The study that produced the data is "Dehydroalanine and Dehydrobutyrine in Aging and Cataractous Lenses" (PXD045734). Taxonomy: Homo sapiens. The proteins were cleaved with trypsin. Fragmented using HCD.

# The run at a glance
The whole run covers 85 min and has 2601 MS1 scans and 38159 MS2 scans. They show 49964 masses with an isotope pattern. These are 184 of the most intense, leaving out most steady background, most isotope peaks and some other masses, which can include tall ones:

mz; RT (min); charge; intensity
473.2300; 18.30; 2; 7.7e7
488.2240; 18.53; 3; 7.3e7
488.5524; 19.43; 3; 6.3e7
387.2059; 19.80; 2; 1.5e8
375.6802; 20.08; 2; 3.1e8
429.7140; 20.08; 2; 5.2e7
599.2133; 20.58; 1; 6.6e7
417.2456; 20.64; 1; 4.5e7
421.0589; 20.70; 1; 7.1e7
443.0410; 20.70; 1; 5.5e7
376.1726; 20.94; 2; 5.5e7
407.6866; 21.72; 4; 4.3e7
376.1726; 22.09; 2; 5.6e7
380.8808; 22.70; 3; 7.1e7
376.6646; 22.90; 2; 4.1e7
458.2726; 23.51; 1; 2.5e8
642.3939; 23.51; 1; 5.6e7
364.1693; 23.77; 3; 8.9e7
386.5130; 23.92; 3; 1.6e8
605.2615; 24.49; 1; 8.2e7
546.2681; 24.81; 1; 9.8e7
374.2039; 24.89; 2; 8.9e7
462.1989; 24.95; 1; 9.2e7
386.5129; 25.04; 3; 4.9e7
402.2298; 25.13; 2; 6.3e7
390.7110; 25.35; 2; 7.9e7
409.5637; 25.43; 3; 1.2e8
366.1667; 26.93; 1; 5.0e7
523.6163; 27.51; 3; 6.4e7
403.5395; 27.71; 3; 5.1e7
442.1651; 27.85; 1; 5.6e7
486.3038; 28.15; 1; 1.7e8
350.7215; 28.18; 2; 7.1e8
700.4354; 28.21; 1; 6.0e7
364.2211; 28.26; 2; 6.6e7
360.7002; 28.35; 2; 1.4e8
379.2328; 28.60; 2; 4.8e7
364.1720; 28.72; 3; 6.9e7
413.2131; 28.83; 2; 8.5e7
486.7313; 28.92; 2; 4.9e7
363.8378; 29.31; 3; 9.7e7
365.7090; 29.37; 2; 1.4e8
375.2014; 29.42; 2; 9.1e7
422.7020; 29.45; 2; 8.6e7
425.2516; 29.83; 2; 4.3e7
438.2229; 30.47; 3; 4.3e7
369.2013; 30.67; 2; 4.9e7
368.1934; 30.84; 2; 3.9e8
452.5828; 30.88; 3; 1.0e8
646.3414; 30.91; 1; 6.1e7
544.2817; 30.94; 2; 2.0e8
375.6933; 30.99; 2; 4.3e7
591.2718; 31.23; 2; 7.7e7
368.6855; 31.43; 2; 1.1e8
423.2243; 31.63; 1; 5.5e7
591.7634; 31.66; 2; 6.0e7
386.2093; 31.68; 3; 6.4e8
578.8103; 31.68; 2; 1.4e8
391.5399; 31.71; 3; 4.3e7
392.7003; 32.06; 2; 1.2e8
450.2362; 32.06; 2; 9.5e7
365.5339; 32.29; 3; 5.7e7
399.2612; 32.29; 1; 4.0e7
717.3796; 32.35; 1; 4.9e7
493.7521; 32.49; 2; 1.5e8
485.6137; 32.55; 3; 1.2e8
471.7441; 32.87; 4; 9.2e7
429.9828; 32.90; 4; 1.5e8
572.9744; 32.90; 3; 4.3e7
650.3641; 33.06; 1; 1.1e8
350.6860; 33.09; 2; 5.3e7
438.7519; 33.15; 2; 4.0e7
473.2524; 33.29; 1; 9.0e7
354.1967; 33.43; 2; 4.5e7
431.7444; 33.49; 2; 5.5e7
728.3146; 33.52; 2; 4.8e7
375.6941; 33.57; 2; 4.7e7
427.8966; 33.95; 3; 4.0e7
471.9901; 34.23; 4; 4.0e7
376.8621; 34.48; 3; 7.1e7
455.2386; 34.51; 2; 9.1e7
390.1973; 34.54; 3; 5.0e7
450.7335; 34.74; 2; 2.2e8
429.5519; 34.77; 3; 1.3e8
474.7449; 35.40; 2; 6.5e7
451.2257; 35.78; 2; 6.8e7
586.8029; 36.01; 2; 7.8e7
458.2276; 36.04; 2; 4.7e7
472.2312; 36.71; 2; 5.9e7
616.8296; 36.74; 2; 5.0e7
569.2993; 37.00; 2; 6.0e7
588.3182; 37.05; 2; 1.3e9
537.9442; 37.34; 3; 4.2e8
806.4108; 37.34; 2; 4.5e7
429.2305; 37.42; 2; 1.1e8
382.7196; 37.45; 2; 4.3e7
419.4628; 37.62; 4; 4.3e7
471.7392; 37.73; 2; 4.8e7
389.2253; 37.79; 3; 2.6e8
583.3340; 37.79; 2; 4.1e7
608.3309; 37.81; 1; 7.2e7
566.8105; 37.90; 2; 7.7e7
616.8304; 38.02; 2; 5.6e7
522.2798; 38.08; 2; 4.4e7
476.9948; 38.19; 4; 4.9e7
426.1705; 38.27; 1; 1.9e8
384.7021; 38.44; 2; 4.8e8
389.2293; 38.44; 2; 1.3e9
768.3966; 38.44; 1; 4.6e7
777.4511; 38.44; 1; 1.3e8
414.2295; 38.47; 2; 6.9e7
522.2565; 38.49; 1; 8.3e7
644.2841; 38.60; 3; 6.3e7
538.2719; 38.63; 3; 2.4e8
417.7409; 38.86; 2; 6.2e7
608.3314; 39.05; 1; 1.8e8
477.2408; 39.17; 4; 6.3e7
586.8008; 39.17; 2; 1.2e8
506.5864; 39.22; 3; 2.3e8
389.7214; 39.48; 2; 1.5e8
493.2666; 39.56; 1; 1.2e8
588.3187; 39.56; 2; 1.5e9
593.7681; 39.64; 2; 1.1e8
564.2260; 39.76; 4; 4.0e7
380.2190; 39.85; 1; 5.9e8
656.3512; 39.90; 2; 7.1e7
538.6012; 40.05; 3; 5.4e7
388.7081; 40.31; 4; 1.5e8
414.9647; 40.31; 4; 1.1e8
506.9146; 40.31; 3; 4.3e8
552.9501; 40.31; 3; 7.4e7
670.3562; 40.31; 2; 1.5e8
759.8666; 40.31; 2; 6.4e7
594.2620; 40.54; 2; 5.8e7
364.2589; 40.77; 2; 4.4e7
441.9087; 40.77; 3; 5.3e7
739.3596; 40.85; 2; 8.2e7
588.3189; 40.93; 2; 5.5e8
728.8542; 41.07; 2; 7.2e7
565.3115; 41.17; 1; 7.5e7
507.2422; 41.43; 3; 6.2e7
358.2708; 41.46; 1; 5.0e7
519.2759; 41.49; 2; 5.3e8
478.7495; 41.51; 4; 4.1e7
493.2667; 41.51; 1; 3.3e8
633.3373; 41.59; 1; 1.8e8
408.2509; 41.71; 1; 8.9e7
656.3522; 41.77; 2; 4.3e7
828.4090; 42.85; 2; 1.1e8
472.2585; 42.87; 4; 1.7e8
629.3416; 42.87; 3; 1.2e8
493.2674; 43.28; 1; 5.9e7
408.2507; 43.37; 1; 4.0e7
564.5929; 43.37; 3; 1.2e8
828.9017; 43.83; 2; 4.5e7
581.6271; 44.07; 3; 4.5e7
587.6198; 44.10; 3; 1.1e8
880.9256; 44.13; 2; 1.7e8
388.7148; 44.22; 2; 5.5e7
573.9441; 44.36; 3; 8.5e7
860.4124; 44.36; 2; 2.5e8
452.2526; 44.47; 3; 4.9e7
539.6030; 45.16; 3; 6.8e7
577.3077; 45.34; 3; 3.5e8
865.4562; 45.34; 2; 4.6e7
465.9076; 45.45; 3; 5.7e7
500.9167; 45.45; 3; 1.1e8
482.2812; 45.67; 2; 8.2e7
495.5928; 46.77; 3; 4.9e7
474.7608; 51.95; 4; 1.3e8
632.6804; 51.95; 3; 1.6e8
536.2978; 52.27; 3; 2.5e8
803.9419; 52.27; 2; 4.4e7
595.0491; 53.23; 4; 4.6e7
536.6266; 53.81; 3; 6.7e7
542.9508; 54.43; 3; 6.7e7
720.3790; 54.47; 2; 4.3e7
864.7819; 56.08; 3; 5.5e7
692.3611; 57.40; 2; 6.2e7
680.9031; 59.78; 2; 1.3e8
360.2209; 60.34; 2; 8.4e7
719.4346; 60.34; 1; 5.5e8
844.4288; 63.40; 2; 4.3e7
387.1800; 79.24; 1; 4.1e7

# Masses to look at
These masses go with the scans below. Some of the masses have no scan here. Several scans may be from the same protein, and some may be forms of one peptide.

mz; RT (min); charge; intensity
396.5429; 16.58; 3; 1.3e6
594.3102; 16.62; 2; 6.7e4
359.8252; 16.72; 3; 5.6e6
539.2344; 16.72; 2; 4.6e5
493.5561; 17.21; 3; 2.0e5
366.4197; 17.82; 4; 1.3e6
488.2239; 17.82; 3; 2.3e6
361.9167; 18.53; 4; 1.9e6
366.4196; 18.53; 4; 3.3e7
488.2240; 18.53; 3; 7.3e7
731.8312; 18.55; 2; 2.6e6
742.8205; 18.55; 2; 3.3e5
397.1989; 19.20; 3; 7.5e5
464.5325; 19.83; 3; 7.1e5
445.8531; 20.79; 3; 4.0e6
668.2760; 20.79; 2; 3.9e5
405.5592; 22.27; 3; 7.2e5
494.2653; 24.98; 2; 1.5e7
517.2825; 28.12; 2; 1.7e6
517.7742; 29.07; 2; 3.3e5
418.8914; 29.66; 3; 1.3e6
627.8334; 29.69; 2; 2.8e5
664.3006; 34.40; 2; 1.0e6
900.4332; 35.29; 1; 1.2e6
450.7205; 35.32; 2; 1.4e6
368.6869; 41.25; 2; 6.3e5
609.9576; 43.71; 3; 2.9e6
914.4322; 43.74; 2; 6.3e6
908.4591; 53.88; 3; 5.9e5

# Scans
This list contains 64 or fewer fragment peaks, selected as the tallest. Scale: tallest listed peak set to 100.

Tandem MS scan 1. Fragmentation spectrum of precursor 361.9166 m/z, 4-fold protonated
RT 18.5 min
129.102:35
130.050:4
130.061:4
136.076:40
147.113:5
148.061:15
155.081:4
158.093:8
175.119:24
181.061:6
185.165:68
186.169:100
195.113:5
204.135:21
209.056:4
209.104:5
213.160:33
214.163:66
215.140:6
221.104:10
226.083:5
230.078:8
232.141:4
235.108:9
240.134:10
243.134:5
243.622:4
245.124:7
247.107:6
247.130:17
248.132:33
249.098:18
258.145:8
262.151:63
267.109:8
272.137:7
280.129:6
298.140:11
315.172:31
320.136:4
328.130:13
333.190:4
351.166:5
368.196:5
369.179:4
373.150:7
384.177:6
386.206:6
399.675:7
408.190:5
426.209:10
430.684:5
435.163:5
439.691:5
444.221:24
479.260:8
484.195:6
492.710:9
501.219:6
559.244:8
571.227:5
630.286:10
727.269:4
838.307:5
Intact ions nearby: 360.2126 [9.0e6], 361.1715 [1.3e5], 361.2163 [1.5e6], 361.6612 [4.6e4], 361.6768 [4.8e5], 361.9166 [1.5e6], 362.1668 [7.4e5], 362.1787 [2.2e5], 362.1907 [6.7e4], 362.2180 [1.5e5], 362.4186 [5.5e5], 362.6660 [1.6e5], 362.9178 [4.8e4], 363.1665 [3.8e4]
Suggested sequence: unidentified

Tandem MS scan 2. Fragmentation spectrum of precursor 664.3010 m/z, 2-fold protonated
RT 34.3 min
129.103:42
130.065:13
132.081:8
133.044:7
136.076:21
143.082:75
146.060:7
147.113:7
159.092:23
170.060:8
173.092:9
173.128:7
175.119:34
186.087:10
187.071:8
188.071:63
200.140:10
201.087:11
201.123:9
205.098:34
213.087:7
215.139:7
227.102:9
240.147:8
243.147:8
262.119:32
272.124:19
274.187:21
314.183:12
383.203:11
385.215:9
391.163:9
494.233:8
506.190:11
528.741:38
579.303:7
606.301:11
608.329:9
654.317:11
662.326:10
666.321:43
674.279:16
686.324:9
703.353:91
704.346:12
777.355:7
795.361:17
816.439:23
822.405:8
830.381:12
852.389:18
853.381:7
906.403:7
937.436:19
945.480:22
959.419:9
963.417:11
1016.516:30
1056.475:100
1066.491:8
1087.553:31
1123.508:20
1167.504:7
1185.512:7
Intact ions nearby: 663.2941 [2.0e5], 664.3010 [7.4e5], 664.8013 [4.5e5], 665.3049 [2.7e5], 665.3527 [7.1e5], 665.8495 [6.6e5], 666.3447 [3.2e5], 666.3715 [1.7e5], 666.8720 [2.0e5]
Suggested sequence: AAEPERPADEGW 99%
Source protein: Filensin (BFSP1, Q12934)
Ion assignments: 205.098: y1, 262.119: y2, 391.163: y3, 506.190: y4, 674.279: y6, 830.381: y7, 959.419: y8, 1056.475: y9, 528.741: y9++, 1185.512: y10, 143.082: b2, 272.124: b3, 654.317: b6, 822.405: b8, 937.436: b9, 1066.491: b10, 1123.508: b11, 1167.504: y10-H2O, 383.203: int. PER, 666.321: int. PERPAD, 159.092: Imm-W

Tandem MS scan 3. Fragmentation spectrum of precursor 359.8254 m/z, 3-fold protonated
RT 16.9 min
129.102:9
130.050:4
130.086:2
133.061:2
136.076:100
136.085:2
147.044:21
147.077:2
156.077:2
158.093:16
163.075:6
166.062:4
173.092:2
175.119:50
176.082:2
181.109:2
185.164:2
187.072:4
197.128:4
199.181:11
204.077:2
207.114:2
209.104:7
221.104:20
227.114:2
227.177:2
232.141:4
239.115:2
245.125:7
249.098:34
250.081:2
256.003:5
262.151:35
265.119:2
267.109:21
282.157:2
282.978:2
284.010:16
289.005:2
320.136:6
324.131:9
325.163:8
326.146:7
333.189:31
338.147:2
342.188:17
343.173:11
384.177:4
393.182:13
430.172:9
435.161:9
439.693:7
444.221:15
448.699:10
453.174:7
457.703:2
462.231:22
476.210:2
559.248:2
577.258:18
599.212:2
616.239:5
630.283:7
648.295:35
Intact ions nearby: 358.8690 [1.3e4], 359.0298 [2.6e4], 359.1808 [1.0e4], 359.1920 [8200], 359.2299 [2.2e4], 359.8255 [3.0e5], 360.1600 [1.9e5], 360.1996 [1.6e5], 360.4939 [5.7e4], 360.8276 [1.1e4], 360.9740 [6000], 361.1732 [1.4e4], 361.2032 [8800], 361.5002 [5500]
Suggested sequence: YEHADEASR 99%
Source protein: Filensin (BFSP1, Q12934)
Ion assignments: 175.119: y1, 262.151: y2, 333.189: y3, 462.231: y4, 577.258: y5, 648.295: y6, 393.182: y7++, 457.703: y8++, 430.172: b3, 616.239: b5, 158.093: y1-NH3, 245.125: y2-NH3, 444.221: y4-H2O, 559.248: y5-H2O, 630.283: y6-H2O, 384.177: y7-H2O++, 448.699: y8-H2O++, 265.119: a2, 181.109: int. HA-CO, 187.072: int. AD, 209.104: int. HA, 239.115: int. EH-CO, 249.098: int. EH-H2O, 267.109: int. EH, 320.136: int. EHA-H2O, 324.131: int. HAD, 338.147: int. EHA, 453.174: int. EHAD, 136.076: Imm-Y

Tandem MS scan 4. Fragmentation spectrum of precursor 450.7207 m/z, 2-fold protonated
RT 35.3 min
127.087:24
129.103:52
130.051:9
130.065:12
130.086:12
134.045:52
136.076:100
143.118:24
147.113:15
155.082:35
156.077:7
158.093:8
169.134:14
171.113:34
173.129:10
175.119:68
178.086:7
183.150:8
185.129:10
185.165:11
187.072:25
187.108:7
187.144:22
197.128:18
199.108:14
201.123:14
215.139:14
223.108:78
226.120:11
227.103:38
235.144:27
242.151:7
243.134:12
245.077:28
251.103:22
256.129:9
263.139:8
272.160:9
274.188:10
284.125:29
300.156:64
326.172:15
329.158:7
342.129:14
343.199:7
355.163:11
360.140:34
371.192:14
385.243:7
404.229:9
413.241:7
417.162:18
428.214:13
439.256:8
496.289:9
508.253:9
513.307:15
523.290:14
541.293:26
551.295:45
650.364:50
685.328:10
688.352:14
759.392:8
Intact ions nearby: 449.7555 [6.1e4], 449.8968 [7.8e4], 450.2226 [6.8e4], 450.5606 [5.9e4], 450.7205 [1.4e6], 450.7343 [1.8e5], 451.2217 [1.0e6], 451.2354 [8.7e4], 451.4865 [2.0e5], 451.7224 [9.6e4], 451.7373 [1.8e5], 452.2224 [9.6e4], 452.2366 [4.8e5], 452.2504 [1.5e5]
Suggested sequence: LGELAGPED 99%
Source protein: Filensin (BFSP1, Q12934)
Ion assignments: 134.045: y1, 360.140: y3, 417.162: y4, 171.113: b2, 300.156: b3, 413.241: b4, 541.293: b6, 245.077: y2-H2O, 342.129: y3-H2O, 523.290: b6-H2O, 143.118: a2, 272.160: a3, 385.243: a4, 513.307: a6, 226.120: int. AGP, 242.151: int. LAG, 284.125: int. GPE, 355.163: int. AGPE, 371.192: int. GELA

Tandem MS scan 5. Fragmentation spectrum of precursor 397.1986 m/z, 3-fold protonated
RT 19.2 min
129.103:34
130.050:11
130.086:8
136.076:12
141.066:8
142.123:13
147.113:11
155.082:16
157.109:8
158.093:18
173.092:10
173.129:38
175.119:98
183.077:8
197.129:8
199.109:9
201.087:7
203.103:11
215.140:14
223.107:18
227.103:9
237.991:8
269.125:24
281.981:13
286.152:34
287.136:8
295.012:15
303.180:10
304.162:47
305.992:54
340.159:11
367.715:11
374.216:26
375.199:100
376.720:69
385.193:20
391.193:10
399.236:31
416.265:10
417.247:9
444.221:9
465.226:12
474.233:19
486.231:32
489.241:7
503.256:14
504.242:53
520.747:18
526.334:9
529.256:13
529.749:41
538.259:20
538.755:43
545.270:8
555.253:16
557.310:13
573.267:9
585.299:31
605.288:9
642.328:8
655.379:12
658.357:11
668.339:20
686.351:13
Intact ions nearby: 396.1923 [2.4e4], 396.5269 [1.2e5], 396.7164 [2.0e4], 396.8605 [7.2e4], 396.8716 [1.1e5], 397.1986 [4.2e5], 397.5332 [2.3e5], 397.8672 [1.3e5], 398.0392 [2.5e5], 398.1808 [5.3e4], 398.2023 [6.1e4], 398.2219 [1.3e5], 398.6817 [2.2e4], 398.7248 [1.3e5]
Suggested sequence: LERQ[Deamidated]GTEAQ[Deamidated]R 98%
Source protein: Filensin (BFSP1, Q12934)
Ion assignments: 175.119: y1, 304.162: y2, 375.199: y3, 504.242: y4, 605.288: y5, 474.233: y8++, 538.755: y9++, 399.236: b3, 585.299: b5, 686.351: b6, 157.109: y1-H2O, 158.093: y1-NH3, 286.152: y2-H2O, 287.136: y2-NH3, 486.231: y4-H2O, 465.226: y8-H2O++, 529.749: y9-H2O++, 668.339: b6-H2O, 215.140: a2, 557.310: a5, 658.357: a6, 391.193: parent-H2O+++, 173.092: int. EA-CO, 183.077: int. EA-H2O, 201.087: int. EA, 444.221: int. RQ[Deamidated]GT

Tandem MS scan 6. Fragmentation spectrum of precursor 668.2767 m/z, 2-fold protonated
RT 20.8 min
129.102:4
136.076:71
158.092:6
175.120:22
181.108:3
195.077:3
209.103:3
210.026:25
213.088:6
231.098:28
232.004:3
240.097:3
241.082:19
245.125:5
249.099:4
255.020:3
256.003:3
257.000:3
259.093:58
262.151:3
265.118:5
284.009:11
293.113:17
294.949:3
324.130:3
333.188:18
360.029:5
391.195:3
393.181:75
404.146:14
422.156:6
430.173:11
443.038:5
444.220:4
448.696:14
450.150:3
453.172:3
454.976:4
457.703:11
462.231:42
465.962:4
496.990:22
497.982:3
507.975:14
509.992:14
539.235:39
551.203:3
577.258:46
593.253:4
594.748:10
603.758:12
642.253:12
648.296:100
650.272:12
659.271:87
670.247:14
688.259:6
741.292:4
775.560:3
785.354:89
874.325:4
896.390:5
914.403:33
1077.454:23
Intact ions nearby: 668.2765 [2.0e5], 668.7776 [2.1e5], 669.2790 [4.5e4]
Relative to scan 3, this peptide measures about 258.08 Da heavier. Shared peaks include that scan's y1, y2, y3, y4, y5, y6, y7++ and y8++. Shifted by that mass: scan 3's b3 to 688.259 (b5 here), b5 to 874.325 (b7 here).
Suggested sequence: EQ[Deamidated]YEHADEASR 99%
Source protein: Filensin (BFSP1, Q12934)
Ion assignments: 175.120: y1, 262.151: y2, 333.188: y3, 462.231: y4, 577.258: y5, 648.296: y6, 785.354: y7, 393.181: y7++, 914.403: y8, 457.703: y8++, 1077.454: y9, 539.235: y9++, 603.758: y10++, 259.093: b2, 422.156: b3, 551.203: b4, 688.259: b5, 874.325: b7, 158.092: y1-NH3, 245.125: y2-NH3, 444.220: y4-H2O, 896.390: y8-H2O, 448.696: y8-H2O++, 594.748: y10-H2O++, 241.082: b2-H2O, 404.146: b3-H2O, 670.247: b5-H2O, 741.292: b6-H2O, 231.098: a2, 659.271: parent-H2O++, 181.108: int. HA-CO, 209.103: int. HA, 265.118: int. Q[Deamidated]Y-CO, 293.113: int. Q[Deamidated]Y, 324.130: int. HAD, 430.173: int. YEH, 453.172: int. EHAD, 136.076: Imm-Y

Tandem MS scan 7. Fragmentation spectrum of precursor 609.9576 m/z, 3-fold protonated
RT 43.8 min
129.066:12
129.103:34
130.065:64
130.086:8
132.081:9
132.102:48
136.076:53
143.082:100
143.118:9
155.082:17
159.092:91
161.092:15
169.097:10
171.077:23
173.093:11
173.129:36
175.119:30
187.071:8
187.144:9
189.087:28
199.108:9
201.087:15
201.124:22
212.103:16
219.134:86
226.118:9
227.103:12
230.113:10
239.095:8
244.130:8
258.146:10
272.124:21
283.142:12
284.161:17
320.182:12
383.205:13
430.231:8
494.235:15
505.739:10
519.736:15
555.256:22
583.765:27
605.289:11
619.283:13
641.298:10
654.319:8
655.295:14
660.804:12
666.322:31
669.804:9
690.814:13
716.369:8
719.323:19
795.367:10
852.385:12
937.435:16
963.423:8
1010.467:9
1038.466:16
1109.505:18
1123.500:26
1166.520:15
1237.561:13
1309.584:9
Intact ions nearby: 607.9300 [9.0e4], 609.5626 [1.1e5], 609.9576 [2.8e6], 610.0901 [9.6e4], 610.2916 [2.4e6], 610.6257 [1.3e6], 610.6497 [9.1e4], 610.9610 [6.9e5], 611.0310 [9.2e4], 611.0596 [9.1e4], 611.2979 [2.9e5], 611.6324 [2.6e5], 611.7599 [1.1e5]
Compared with scan 2, the neutral mass is about 500.26 Da heavier. Shared peaks include that scan's b2, b3, b6, b9 and b11.
Suggested sequence: AAEPERPADEGWAGATSL 99%
Source protein: Filensin (BFSP1, Q12934)
Ion assignments: 132.102: y1, 219.134: y2, 320.182: y3, 143.082: b2, 272.124: b3, 654.319: b6, 937.435: b9, 1123.500: b11, 1309.584: b12, 655.295: b12++, 690.814: b13++, 719.323: b14++, 201.124: y2-H2O, 430.231: y5-H2O, 244.130: a3, 212.103: int. GAT-H2O, 230.113: int. GAT, 383.205: int. PER, 666.322: int. PERPAD, 159.092: Imm-W

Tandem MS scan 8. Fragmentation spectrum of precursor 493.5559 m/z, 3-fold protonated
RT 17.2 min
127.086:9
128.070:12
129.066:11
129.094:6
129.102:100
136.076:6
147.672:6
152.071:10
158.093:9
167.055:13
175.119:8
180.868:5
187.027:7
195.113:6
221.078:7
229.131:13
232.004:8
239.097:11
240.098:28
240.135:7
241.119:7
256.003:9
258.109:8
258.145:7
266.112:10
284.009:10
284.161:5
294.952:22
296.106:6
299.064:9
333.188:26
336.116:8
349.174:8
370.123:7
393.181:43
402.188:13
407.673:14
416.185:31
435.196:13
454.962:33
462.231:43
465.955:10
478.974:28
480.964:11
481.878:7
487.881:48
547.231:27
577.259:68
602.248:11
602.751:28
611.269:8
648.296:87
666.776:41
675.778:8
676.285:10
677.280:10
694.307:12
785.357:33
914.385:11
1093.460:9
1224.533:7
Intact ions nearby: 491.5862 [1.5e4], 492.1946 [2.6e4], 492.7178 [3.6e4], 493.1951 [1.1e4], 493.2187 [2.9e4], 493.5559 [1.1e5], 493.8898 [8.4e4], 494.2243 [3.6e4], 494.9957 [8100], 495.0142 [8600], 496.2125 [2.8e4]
Suggested sequence: unidentified

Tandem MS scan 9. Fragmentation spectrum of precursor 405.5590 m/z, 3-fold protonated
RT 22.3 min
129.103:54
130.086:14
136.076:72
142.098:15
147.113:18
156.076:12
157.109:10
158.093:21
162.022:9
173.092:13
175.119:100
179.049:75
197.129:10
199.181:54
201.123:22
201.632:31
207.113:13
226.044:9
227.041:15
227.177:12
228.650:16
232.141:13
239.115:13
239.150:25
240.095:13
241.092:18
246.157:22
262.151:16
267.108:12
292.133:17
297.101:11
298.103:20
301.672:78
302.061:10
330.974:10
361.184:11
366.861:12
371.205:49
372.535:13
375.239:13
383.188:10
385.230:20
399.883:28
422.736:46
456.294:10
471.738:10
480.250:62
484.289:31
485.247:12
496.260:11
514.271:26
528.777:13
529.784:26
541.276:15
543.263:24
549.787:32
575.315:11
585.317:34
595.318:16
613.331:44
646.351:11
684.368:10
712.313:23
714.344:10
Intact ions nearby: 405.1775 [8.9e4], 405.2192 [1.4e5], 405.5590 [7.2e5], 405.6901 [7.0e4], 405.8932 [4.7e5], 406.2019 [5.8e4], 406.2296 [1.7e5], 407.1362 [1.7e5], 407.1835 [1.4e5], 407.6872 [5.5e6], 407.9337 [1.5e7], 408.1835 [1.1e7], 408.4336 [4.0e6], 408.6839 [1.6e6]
Suggested sequence: VRDLEAERAR 99%
Source protein: Filensin (BFSP1, Q12934)
Ion assignments: 175.119: y1, 246.157: y2, 201.632: y3++, 301.672: y5++, 422.736: y7++, 480.250: y8++, 372.535: y9+++, 371.205: b3, 484.289: b4, 613.331: b5, 684.368: b6, 157.109: y1-H2O, 158.093: y1-NH3, 385.230: y3-NH3, 514.271: y4-NH3, 585.317: y5-NH3, 471.738: y8-NH3++, 549.787: y9-NH3++, 239.150: b2-NH3, 595.318: b5-H2O, 456.294: a4, 399.883: parent-NH3+++

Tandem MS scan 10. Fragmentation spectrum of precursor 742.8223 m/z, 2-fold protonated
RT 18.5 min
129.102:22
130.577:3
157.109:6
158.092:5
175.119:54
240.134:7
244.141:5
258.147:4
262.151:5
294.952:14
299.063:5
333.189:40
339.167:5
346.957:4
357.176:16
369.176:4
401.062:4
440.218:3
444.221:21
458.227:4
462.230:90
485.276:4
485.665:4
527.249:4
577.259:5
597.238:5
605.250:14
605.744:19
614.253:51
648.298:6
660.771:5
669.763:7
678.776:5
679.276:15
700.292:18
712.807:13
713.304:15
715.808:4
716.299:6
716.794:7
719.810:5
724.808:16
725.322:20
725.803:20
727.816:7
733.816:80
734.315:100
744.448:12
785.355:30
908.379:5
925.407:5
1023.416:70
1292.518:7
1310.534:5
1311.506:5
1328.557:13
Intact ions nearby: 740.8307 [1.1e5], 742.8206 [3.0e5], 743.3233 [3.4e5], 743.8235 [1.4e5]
Compared with scan 3, the neutral mass is about 407.18 Da heavier. The peaks in common include that scan's y1, y2, y3, y4, y5 and y6. Shifted by that mass: that scan's b5 to 1023.416 (b8 here).
Suggested sequence: KEQYEHADEASR, carrying a sodium ion in place of a proton (+21.982 Da) at an undetermined site 90%
Source protein: Filensin (BFSP1, Q12934)
Ion assignments: 175.119: y1, 262.151: y2, 333.189: y3, 462.230: y4, 577.259: y5, 648.298: y6, 785.355: y7, 614.253: y10++, 678.776: y11++, 258.147: b2, 700.292: b5, 1023.416: b8, 1310.534: b11, 157.109: y1-H2O, 158.092: y1-NH3, 244.141: y2-H2O, 444.221: y4-H2O, 605.250: y10-H2O++, 605.744: y10-NH3++, 240.134: b2-H2O, 369.176: b3-NH3, 1292.518: b11-H2O, 733.816: parent-H2O++, 734.315: parent-NH3++

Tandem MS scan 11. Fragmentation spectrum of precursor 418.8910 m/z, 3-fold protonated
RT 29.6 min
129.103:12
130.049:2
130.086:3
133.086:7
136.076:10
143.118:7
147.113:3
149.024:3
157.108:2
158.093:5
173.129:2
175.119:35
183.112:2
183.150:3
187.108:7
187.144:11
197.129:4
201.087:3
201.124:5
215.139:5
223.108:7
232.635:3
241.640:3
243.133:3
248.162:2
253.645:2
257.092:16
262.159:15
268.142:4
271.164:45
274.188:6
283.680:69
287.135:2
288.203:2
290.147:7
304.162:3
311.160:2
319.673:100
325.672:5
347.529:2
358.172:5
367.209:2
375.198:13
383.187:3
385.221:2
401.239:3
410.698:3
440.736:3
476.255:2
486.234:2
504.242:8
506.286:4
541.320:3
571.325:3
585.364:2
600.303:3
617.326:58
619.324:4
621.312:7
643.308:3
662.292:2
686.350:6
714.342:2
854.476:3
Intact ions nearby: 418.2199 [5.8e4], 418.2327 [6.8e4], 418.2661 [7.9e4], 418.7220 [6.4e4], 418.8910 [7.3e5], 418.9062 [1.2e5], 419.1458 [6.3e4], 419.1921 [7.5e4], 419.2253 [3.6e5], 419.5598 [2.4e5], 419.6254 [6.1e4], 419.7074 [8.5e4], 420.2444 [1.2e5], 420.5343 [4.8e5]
Suggested sequence: [Gln->pyro-Glu]-QRVRDLEAER 99%
Source protein: Filensin (BFSP1, Q12934)
Ion assignments: 175.119: y1, 304.162: y2, 375.198: y3, 504.242: y4, 617.326: y5, 268.142: b2, 367.209: b3, 262.159: b4++, 319.673: b5++, 440.736: b7++, 476.255: b8++, 157.108: y1-H2O, 158.093: y1-NH3, 287.135: y2-NH3, 358.172: y3-NH3, 486.234: y4-H2O, 600.303: y5-NH3, 714.342: y6-H2O, 506.286: b4-NH3, 253.645: b4-NH3++, 621.312: b5-NH3, 311.160: b5-NH3++, 201.087: int. EA, 215.139: int. LE-CO, 243.133: int. LE, 385.221: int. RDL

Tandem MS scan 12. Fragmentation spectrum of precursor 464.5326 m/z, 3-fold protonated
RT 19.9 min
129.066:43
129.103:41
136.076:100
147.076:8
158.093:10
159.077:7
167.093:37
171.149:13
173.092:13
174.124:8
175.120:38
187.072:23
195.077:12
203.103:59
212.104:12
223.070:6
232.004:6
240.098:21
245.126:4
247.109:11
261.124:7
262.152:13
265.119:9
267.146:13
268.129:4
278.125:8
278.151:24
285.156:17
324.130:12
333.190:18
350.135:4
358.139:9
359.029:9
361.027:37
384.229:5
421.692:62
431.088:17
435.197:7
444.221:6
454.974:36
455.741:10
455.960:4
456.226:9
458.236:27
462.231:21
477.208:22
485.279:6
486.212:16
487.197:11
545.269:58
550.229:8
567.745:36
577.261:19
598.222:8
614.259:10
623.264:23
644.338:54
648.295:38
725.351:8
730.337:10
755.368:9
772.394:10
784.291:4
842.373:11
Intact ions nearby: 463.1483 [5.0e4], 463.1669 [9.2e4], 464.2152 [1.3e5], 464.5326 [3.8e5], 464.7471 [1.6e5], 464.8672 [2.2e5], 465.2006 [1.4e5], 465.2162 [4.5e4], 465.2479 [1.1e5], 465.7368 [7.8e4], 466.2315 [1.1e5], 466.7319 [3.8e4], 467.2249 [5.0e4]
Relative to scan 6, this peptide measures about 56.04 Da heavier. Recurring here: scan 6's y1, y2, y3, y4, y5 and y6.
Suggested sequence: EQYEH[Carbamidomethyl]ADEASR 90%
Source protein: Filensin (BFSP1, Q12934)
Ion assignments: 175.120: y1, 262.152: y2, 333.190: y3, 462.231: y4, 577.261: y5, 648.295: y6, 842.373: y7, 421.692: y7++, 486.212: y8++, 567.745: y9++, 158.093: y1-NH3, 245.126: y2-NH3, 444.221: y4-H2O, 477.208: y8-H2O++, 623.264: y10-NH3++, 240.098: b2-H2O, 487.197: int. YEH[Carbamidomethyl], 136.076: Imm-Y

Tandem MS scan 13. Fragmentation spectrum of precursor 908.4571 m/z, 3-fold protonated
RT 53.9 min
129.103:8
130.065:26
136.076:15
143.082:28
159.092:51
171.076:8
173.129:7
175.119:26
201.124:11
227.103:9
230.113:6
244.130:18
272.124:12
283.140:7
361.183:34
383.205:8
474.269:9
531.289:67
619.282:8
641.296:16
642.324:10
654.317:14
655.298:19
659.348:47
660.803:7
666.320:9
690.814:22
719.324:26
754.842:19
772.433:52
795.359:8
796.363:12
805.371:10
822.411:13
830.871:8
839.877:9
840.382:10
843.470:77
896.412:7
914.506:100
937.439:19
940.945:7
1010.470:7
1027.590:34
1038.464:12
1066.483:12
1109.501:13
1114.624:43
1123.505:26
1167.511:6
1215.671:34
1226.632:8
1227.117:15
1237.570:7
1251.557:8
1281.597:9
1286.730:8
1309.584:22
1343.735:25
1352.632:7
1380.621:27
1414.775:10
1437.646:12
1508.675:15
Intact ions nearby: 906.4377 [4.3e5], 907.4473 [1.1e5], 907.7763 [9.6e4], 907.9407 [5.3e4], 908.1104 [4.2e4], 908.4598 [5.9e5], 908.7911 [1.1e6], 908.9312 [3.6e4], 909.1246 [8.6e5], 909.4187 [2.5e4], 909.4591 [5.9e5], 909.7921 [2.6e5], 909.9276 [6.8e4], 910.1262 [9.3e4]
Relative to scan 7, the neutral mass is about 895.50 Da heavier. The peaks in common include that scan's b3, b6, b9, b11, b12, b12++, b13++ and b14++. Moved by the same mass: scan 7's y1 to 1027.590 (y10 here), y2 to 1114.624 (y11 here), y3 to 1215.671 (y12 here).
Suggested sequence: AAEPERPADEGWAGATSLAALQGLGER 99%
Source protein: Filensin (BFSP1, Q12934)
Ion assignments: 175.119: y1, 361.183: y3, 474.269: y4, 531.289: y5, 659.348: y6, 772.433: y7, 843.470: y8, 914.506: y9, 1027.590: y10, 1114.624: y11, 1215.671: y12, 1343.735: y14, 1414.775: y15, 143.082: b2, 272.124: b3, 654.317: b6, 822.411: b8, 937.439: b9, 1066.483: b10, 1123.505: b11, 1309.584: b12, 655.298: b12++, 1380.621: b13, 690.814: b13++, 1437.646: b14, 719.324: b14++, 1508.675: b15, 754.842: b15++, 805.371: b16++, 940.945: b19++, 642.324: y6-NH3, 796.363: b16-H2O++, 839.877: b17-H2O++, 896.412: b18-H2O++, 244.130: a3, 1352.632: a13, 173.129: int. SL-CO, 201.124: int. SL, 227.103: int. EP, 230.113: int. GAT, 383.205: int. PER, 666.320: int. PERPAD, 159.092: Imm-W, 840.382: b17-H2O++ 13C

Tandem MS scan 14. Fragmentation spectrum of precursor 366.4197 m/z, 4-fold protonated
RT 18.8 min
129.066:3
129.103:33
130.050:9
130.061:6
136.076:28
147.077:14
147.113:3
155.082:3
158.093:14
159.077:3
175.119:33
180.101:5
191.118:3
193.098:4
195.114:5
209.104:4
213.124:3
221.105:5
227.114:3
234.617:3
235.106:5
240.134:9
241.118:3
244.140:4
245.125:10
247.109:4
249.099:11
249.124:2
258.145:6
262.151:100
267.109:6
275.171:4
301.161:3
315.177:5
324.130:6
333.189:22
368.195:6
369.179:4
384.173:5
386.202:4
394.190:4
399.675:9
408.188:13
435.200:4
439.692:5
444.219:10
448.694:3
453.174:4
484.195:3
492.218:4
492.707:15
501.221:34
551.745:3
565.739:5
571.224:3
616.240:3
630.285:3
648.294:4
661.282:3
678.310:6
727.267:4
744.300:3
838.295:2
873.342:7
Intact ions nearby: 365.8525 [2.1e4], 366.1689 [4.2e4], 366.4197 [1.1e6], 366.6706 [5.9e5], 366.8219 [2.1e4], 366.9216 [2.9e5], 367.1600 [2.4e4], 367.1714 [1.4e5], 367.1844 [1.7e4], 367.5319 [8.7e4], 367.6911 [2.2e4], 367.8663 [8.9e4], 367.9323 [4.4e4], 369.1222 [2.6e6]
Against scan 10, this peptide measures about 21.98 Da lighter. Shared peaks include scan 10's b2, y1, y2, y3 and y6. Moved by the same mass: scan 10's b5 to 678.310.
Suggested sequence: KEQYEHADEASR 99%
Source protein: Filensin (BFSP1, Q12934)
Ion assignments: 175.119: y1, 262.151: y2, 333.189: y3, 648.294: y6, 258.145: b2, 386.202: b3, 678.310: b5, 408.188: b6++, 501.221: b8++, 565.739: b9++, 158.093: y1-NH3, 244.140: y2-H2O, 245.125: y2-NH3, 315.177: y3-H2O, 444.219: y4-H2O, 630.285: y6-H2O, 384.173: y7-H2O++, 448.694: y8-H2O++, 240.134: b2-H2O, 241.118: b2-NH3, 368.195: b3-H2O, 369.179: b3-NH3, 661.282: b5-NH3, 399.675: b6-NH3++, 492.218: b8-H2O++, 492.707: b8-NH3++, 159.077: int. AS, 209.104: int. HA, 249.099: int. EH-H2O, 267.109: int. EH, 324.130: int. HAD, 453.174: int. EHAD, 136.076: Imm-Y

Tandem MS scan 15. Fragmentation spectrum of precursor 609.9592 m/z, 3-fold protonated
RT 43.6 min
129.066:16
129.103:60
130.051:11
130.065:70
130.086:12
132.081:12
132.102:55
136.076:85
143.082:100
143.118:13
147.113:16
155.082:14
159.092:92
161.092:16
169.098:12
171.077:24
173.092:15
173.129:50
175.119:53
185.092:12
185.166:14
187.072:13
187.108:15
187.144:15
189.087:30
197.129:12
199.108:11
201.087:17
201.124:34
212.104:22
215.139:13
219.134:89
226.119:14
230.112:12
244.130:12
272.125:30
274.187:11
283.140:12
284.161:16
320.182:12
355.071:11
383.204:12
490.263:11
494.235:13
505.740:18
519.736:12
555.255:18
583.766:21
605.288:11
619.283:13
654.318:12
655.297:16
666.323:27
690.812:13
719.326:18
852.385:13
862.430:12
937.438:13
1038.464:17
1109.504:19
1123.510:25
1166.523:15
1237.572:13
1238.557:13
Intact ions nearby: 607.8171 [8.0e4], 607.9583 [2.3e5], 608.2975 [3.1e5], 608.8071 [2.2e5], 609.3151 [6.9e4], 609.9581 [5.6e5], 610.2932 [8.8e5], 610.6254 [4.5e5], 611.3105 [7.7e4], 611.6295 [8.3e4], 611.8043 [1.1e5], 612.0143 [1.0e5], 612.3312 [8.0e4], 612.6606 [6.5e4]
Same precursor as scan 7 and at about the same time. Shared peaks include scan 7's b9, b11, b12++, b13++, b14++, y1, y2 and y3.
Suggested sequence: AAEPERPADEGWAGATSL 99%
Source protein: Filensin (BFSP1, Q12934)
Ion assignments: 132.102: y1, 219.134: y2, 320.182: y3, 143.082: b2, 272.125: b3, 654.318: b6, 937.438: b9, 1123.510: b11, 655.297: b12++, 690.812: b13++, 719.326: b14++, 201.124: y2-H2O, 244.130: a3, 212.104: int. GAT-H2O, 230.112: int. GAT, 383.204: int. PER, 666.323: int. PERPAD, 159.092: Imm-W

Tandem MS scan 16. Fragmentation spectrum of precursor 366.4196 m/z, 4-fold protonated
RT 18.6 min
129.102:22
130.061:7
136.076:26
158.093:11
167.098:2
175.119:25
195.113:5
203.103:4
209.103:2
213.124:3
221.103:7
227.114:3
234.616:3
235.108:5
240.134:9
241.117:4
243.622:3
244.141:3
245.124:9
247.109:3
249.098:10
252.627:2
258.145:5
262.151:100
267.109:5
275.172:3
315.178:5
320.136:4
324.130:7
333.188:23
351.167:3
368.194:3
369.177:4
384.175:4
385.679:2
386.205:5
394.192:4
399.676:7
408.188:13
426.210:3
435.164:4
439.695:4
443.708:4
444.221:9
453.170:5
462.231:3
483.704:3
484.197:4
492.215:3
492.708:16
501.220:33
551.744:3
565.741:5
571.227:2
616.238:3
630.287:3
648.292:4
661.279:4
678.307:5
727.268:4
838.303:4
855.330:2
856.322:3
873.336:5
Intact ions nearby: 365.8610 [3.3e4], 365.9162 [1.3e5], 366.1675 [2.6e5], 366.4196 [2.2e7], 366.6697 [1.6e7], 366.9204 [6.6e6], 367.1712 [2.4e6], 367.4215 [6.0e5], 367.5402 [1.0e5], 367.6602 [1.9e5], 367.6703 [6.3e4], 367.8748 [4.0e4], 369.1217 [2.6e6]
Same precursor as scan 14 and at about the same time. The peaks in common include scan 14's b5, b6++, b8++, b9++, y1, y2, y3 and y6.
Suggested sequence: KEQYEHADEASR 99%
Source protein: Filensin (BFSP1, Q12934)
Ion assignments: 175.119: y1, 262.151: y2, 333.188: y3, 167.098: y3++, 462.231: y4, 648.292: y6, 258.145: b2, 386.205: b3, 678.307: b5, 408.188: b6++, 443.708: b7++, 501.220: b8++, 565.741: b9++, 158.093: y1-NH3, 244.141: y2-H2O, 245.124: y2-NH3, 315.178: y3-H2O, 444.221: y4-H2O, 630.287: y6-H2O, 384.175: y7-H2O++, 240.134: b2-H2O, 241.117: b2-NH3, 368.194: b3-H2O, 369.177: b3-NH3, 661.279: b5-NH3, 399.676: b6-NH3++, 492.215: b8-H2O++, 492.708: b8-NH3++, 209.103: int. HA, 249.098: int. EH-H2O, 267.109: int. EH, 324.130: int. HAD, 453.170: int. EHAD, 136.076: Imm-Y

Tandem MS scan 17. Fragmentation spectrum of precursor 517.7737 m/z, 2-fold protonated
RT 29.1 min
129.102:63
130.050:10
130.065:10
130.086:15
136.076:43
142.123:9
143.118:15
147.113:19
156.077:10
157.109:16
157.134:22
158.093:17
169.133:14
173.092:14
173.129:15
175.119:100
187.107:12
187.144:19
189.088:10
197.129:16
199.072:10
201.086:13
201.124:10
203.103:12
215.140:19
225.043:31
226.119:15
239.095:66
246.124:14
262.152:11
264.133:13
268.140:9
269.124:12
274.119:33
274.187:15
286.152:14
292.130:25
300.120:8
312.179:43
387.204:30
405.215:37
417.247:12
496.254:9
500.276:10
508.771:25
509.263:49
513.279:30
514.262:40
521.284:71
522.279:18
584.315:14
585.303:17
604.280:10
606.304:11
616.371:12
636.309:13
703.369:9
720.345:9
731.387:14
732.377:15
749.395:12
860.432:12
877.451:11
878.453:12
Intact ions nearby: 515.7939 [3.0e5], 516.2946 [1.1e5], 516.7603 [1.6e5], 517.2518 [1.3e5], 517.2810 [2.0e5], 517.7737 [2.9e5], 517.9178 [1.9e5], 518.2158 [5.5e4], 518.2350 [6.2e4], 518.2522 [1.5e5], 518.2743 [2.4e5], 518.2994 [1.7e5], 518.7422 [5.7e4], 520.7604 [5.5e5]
Suggested sequence: RQ[Deamidated]LDAFQR 65%; RQLDAFQR selected as M+1 30%
A deamidated peptide is hard to tell from a heavier isotope of the unmodified one.
Source protein: Filensin (BFSP1, Q12934)
Ion assignments for the first candidate: 175.119: y1, 521.284: y4, 636.309: y5, 749.395: y6, 878.453: y7, 286.152: b2, 514.262: b4, 585.303: b5, 732.377: b6, 860.432: b7, 157.109: y1-H2O, 158.093: y1-NH3, 731.387: y6-H2O, 268.140: b2-H2O, 269.124: b2-NH3, 496.254: b4-H2O, 508.771: parent-H2O++, 509.263: parent-NH3++

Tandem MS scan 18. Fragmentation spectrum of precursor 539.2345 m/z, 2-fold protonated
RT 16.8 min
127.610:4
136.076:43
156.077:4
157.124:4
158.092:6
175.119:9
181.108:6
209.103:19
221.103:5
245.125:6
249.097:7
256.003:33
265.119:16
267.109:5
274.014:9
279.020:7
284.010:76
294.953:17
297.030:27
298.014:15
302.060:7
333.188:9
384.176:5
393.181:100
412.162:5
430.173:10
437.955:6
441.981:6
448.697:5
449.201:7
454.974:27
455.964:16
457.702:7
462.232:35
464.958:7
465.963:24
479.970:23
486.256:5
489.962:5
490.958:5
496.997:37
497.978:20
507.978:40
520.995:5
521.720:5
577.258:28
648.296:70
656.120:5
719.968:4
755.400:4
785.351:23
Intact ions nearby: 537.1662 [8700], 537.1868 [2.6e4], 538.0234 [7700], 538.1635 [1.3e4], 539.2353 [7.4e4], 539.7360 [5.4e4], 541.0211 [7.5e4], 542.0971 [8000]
The same neutral mass as scan 3, at another charge and at about the same time. Shared peaks include that scan's b3, y1, y3, y4, y5, y6, y7++ and y8++.
Suggested sequence: YEHADEASR 99%
Source protein: Filensin (BFSP1, Q12934)
Ion assignments: 175.119: y1, 333.188: y3, 462.232: y4, 577.258: y5, 648.296: y6, 785.351: y7, 393.181: y7++, 457.702: y8++, 430.173: b3, 158.092: y1-NH3, 245.125: y2-NH3, 384.176: y7-H2O++, 448.697: y8-H2O++, 412.162: b3-H2O, 265.119: a2, 181.108: int. HA-CO, 209.103: int. HA, 249.097: int. EH-H2O, 267.109: int. EH, 136.076: Imm-Y

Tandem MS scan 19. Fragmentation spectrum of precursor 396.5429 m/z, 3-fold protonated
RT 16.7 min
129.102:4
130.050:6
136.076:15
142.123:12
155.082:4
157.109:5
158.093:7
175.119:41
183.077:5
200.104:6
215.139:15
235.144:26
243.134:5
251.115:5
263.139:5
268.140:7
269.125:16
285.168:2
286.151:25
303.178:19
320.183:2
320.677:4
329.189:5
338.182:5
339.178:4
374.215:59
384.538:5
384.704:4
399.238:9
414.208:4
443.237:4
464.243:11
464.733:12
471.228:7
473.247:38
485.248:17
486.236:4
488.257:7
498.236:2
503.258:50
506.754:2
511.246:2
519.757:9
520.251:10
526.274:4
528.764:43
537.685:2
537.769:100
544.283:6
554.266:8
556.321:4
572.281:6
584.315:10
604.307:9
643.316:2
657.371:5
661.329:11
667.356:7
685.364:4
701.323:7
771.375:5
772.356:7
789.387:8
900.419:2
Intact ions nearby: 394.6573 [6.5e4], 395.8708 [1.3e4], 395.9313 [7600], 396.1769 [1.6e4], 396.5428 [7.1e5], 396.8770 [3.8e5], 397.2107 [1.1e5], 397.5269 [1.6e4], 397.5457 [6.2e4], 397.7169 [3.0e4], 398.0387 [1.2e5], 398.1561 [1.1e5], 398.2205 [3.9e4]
Relative to scan 5, this peptide measures about 1.97 Da lighter. The peaks in common include that scan's b3 and y1. Shifted by that mass, divided by the ion's charge: scan 5's y8++ to 473.247, y9++ to 537.769.
Suggested sequence: LERQGTEAQR 99%
Source protein: Filensin (BFSP1, Q12934)
Ion assignments: 175.119: y1, 303.178: y2, 374.215: y3, 503.258: y4, 604.307: y5, 661.329: y6, 789.387: y7, 473.247: y8++, 537.769: y9++, 243.134: b2, 399.238: b3, 584.315: b5, 685.364: b6, 157.109: y1-H2O, 158.093: y1-NH3, 285.168: y2-H2O, 286.151: y2-NH3, 485.248: y4-H2O, 486.236: y4-NH3, 643.316: y6-H2O, 771.375: y7-H2O, 772.356: y7-NH3, 464.243: y8-H2O++, 464.733: y8-NH3++, 528.764: y9-H2O++, 667.356: b6-H2O, 215.139: a2, 556.321: a5, 657.371: a6, 200.104: int. AQ, 414.208: int. ERQ, 443.237: int. RQGT, 471.228: int. ERQG

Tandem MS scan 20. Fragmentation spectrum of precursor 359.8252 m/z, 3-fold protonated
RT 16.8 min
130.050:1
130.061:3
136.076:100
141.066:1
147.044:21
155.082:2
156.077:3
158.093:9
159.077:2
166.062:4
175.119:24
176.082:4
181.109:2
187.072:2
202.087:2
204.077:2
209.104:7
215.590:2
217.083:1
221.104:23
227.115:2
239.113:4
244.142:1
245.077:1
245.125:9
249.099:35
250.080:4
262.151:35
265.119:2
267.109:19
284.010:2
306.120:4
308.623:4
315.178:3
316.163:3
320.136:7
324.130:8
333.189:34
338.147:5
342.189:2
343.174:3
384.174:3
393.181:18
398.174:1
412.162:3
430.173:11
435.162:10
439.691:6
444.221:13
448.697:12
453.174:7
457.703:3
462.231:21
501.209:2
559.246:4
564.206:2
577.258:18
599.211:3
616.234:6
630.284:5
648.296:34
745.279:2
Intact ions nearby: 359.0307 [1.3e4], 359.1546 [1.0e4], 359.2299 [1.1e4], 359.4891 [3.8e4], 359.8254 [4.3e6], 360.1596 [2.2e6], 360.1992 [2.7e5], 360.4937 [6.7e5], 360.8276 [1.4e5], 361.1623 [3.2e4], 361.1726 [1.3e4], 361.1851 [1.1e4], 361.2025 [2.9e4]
Same precursor as scan 3 and at about the same time. The peaks in common include scan 3's y1, y2, y3, y4, y5, y6, y7++ and y8++.
Suggested sequence: YEHADEASR 99%
Source protein: Filensin (BFSP1, Q12934)
Ion assignments: 175.119: y1, 262.151: y2, 333.189: y3, 462.231: y4, 577.258: y5, 648.296: y6, 393.181: y7++, 457.703: y8++, 430.173: b3, 215.590: b3++, 501.209: b4, 616.234: b5, 308.623: b5++, 745.279: b6, 158.093: y1-NH3, 244.142: y2-H2O, 245.125: y2-NH3, 315.178: y3-H2O, 316.163: y3-NH3, 444.221: y4-H2O, 559.246: y5-H2O, 630.284: y6-H2O, 384.174: y7-H2O++, 448.697: y8-H2O++, 412.162: b3-H2O, 265.119: a2, 141.066: int. AS-H2O, 159.077: int. AS, 181.109: int. HA-CO, 187.072: int. AD, 209.104: int. HA, 217.083: int. DE-CO, 239.113: int. EH-CO, 245.077: int. DE, 249.099: int. EH-H2O, 267.109: int. EH, 320.136: int. EHA-H2O, 324.130: int. HAD, 338.147: int. EHA, 453.174: int. EHAD, 136.076: Imm-Y

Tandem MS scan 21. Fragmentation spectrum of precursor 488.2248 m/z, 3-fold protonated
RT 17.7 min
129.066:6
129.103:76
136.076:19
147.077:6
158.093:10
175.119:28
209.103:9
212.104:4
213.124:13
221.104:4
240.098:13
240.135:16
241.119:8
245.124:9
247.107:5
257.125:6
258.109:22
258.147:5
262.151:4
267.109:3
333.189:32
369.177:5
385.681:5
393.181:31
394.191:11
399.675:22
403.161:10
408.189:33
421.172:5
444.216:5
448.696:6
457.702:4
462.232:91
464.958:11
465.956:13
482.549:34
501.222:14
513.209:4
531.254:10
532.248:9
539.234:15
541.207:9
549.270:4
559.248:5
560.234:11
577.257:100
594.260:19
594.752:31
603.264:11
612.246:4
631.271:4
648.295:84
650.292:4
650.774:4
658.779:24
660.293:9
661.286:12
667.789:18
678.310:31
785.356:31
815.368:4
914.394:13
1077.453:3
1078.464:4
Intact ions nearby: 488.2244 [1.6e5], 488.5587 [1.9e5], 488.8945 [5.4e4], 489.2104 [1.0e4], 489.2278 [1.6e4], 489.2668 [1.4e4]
Same neutral mass as scan 14, at another charge. The peaks in common include that scan's b2, b5, b6++, b8++, y1, y2, y3 and y6.
Suggested sequence: KEQYEHADEASR 99%
Source protein: Filensin (BFSP1, Q12934)
Ion assignments: 175.119: y1, 262.151: y2, 333.189: y3, 462.232: y4, 577.257: y5, 648.295: y6, 785.356: y7, 393.181: y7++, 914.394: y8, 457.702: y8++, 1077.453: y9, 539.234: y9++, 603.264: y10++, 667.789: y11++, 258.147: b2, 549.270: b4, 678.310: b5, 815.368: b6, 408.189: b6++, 501.222: b8++, 158.093: y1-NH3, 245.124: y2-NH3, 444.216: y4-H2O, 559.248: y5-H2O, 560.234: y5-NH3, 631.271: y6-NH3, 448.696: y8-H2O++, 594.260: y10-H2O++, 594.752: y10-NH3++, 658.779: y11-H2O++, 240.135: b2-H2O, 241.119: b2-NH3, 369.177: b3-NH3, 531.254: b4-H2O, 660.293: b5-H2O, 661.286: b5-NH3, 399.675: b6-NH3++, 482.549: parent-NH3+++, 209.103: int. HA, 240.098: int. EQ-H2O, 258.109: int. EQ, 267.109: int. EH, 403.161: int. EQY-H2O, 421.172: int. EQY, 136.076: Imm-Y, 1078.464: y9 13C

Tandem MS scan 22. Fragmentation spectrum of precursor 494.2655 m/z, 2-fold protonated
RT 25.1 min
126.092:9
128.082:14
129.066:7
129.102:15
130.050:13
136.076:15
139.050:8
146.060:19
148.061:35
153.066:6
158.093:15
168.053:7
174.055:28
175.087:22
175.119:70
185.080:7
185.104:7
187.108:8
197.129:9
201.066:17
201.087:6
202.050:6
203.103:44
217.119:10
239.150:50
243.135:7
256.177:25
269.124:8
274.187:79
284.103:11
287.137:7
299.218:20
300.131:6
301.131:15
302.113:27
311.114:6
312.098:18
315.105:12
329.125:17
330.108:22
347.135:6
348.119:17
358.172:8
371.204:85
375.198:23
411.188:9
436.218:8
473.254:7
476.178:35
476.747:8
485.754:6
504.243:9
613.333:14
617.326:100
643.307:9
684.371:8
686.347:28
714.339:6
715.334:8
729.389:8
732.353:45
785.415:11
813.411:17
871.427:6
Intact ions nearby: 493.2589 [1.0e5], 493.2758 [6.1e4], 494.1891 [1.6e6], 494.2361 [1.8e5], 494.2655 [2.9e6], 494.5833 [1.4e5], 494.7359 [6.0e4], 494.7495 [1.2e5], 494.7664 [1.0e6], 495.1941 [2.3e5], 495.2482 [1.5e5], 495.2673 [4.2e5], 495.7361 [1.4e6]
Relative to scan 9, the neutral mass is about 227.14 Da lighter. Shared peaks include that scan's b3, b5, b6 and y1.
Suggested sequence: VRDLEAER 99%
Source protein: Filensin (BFSP1, Q12934)
Ion assignments: 175.119: y1, 375.198: y3, 504.243: y4, 617.326: y5, 732.353: y6, 256.177: b2, 371.204: b3, 613.333: b5, 684.371: b6, 813.411: b7, 158.093: y1-NH3, 287.137: y2-NH3, 358.172: y3-NH3, 714.339: y6-H2O, 871.427: y7-NH3, 436.218: y7-NH3++, 239.150: b2-NH3, 785.415: a7, 485.754: parent-NH3++, 201.087: int. EA, 243.135: int. LE

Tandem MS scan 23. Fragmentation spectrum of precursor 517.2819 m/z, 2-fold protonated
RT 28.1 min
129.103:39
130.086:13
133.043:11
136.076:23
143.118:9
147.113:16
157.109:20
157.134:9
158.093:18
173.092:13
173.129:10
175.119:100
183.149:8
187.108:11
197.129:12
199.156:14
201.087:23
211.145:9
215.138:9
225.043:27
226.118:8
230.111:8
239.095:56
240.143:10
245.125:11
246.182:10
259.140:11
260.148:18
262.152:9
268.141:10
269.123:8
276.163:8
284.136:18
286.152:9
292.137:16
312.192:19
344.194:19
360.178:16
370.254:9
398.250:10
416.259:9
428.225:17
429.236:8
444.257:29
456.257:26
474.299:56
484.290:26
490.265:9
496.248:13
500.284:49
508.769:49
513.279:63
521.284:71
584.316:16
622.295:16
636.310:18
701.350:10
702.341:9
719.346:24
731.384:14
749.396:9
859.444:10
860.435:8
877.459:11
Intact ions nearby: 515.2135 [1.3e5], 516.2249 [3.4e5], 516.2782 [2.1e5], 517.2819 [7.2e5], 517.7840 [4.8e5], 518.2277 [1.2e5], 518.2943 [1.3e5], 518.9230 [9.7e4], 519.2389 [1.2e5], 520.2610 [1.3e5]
Suggested sequence: RQLDAFQR 99%
Source protein: Filensin (BFSP1, Q12934)
Ion assignments: 175.119: y1, 521.284: y4, 636.310: y5, 749.396: y6, 877.459: y7, 398.250: b3, 513.279: b4, 584.316: b5, 731.384: b6, 859.444: b7, 157.109: y1-H2O, 158.093: y1-NH3, 286.152: y2-NH3, 860.435: y7-NH3, 268.141: b2-NH3, 496.248: b4-NH3, 370.254: a3, 508.769: parent-NH3++

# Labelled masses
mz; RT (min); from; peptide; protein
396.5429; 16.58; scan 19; LERQGTEAQR; BFSP1
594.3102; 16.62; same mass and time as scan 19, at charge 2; LERQGTEAQR; BFSP1
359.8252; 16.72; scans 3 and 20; YEHADEASR; BFSP1
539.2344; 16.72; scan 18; YEHADEASR; BFSP1
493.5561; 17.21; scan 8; not assigned; -
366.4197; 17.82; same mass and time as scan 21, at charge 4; KEQYEHADEASR; BFSP1
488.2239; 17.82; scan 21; KEQYEHADEASR; BFSP1
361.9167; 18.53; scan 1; not assigned; -
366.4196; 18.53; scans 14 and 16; KEQYEHADEASR; BFSP1
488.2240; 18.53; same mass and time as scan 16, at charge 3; KEQYEHADEASR; BFSP1
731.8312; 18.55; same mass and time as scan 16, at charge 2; KEQYEHADEASR; BFSP1
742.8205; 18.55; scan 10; KEQYEHADEASR with a sodium ion in place of a proton (+21.982 Da); the site is not settled; BFSP1
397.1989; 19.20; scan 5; LERQ[Deamidated]GTEAQ[Deamidated]R; BFSP1
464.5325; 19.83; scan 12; EQYEH[Carbamidomethyl]ADEASR; BFSP1
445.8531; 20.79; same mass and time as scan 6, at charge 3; EQ[Deamidated]YEHADEASR; BFSP1
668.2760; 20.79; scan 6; EQ[Deamidated]YEHADEASR; BFSP1
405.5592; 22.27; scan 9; VRDLEAERAR; BFSP1
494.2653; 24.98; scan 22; VRDLEAER; BFSP1
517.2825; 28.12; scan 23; RQLDAFQR; BFSP1
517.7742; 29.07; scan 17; RQ[Deamidated]LDAFQR (uncertain); BFSP1
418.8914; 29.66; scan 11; [Gln->pyro-Glu]-QRVRDLEAER; BFSP1
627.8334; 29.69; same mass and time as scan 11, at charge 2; [Gln->pyro-Glu]-QRVRDLEAER; BFSP1
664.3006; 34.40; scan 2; AAEPERPADEGW; BFSP1
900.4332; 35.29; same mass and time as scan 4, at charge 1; LGELAGPED; BFSP1
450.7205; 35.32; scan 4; LGELAGPED; BFSP1
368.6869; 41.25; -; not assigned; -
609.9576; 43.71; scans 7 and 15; AAEPERPADEGWAGATSL; BFSP1
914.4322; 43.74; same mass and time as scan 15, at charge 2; AAEPERPADEGWAGATSL; BFSP1
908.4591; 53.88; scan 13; AAEPERPADEGWAGATSLAALQGLGER; BFSP1

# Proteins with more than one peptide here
- Scans 2, 3, 4, 5, 6, 7, 9, 10, 11, 12, 13, 14, 15, 16, 17, 18, 19, 20, 21, 22 and 23: 12 peptides of Filensin (BFSP1, Q12934). These scans cover residues 12-50, 70-86 and 97-118 of its 665 residues.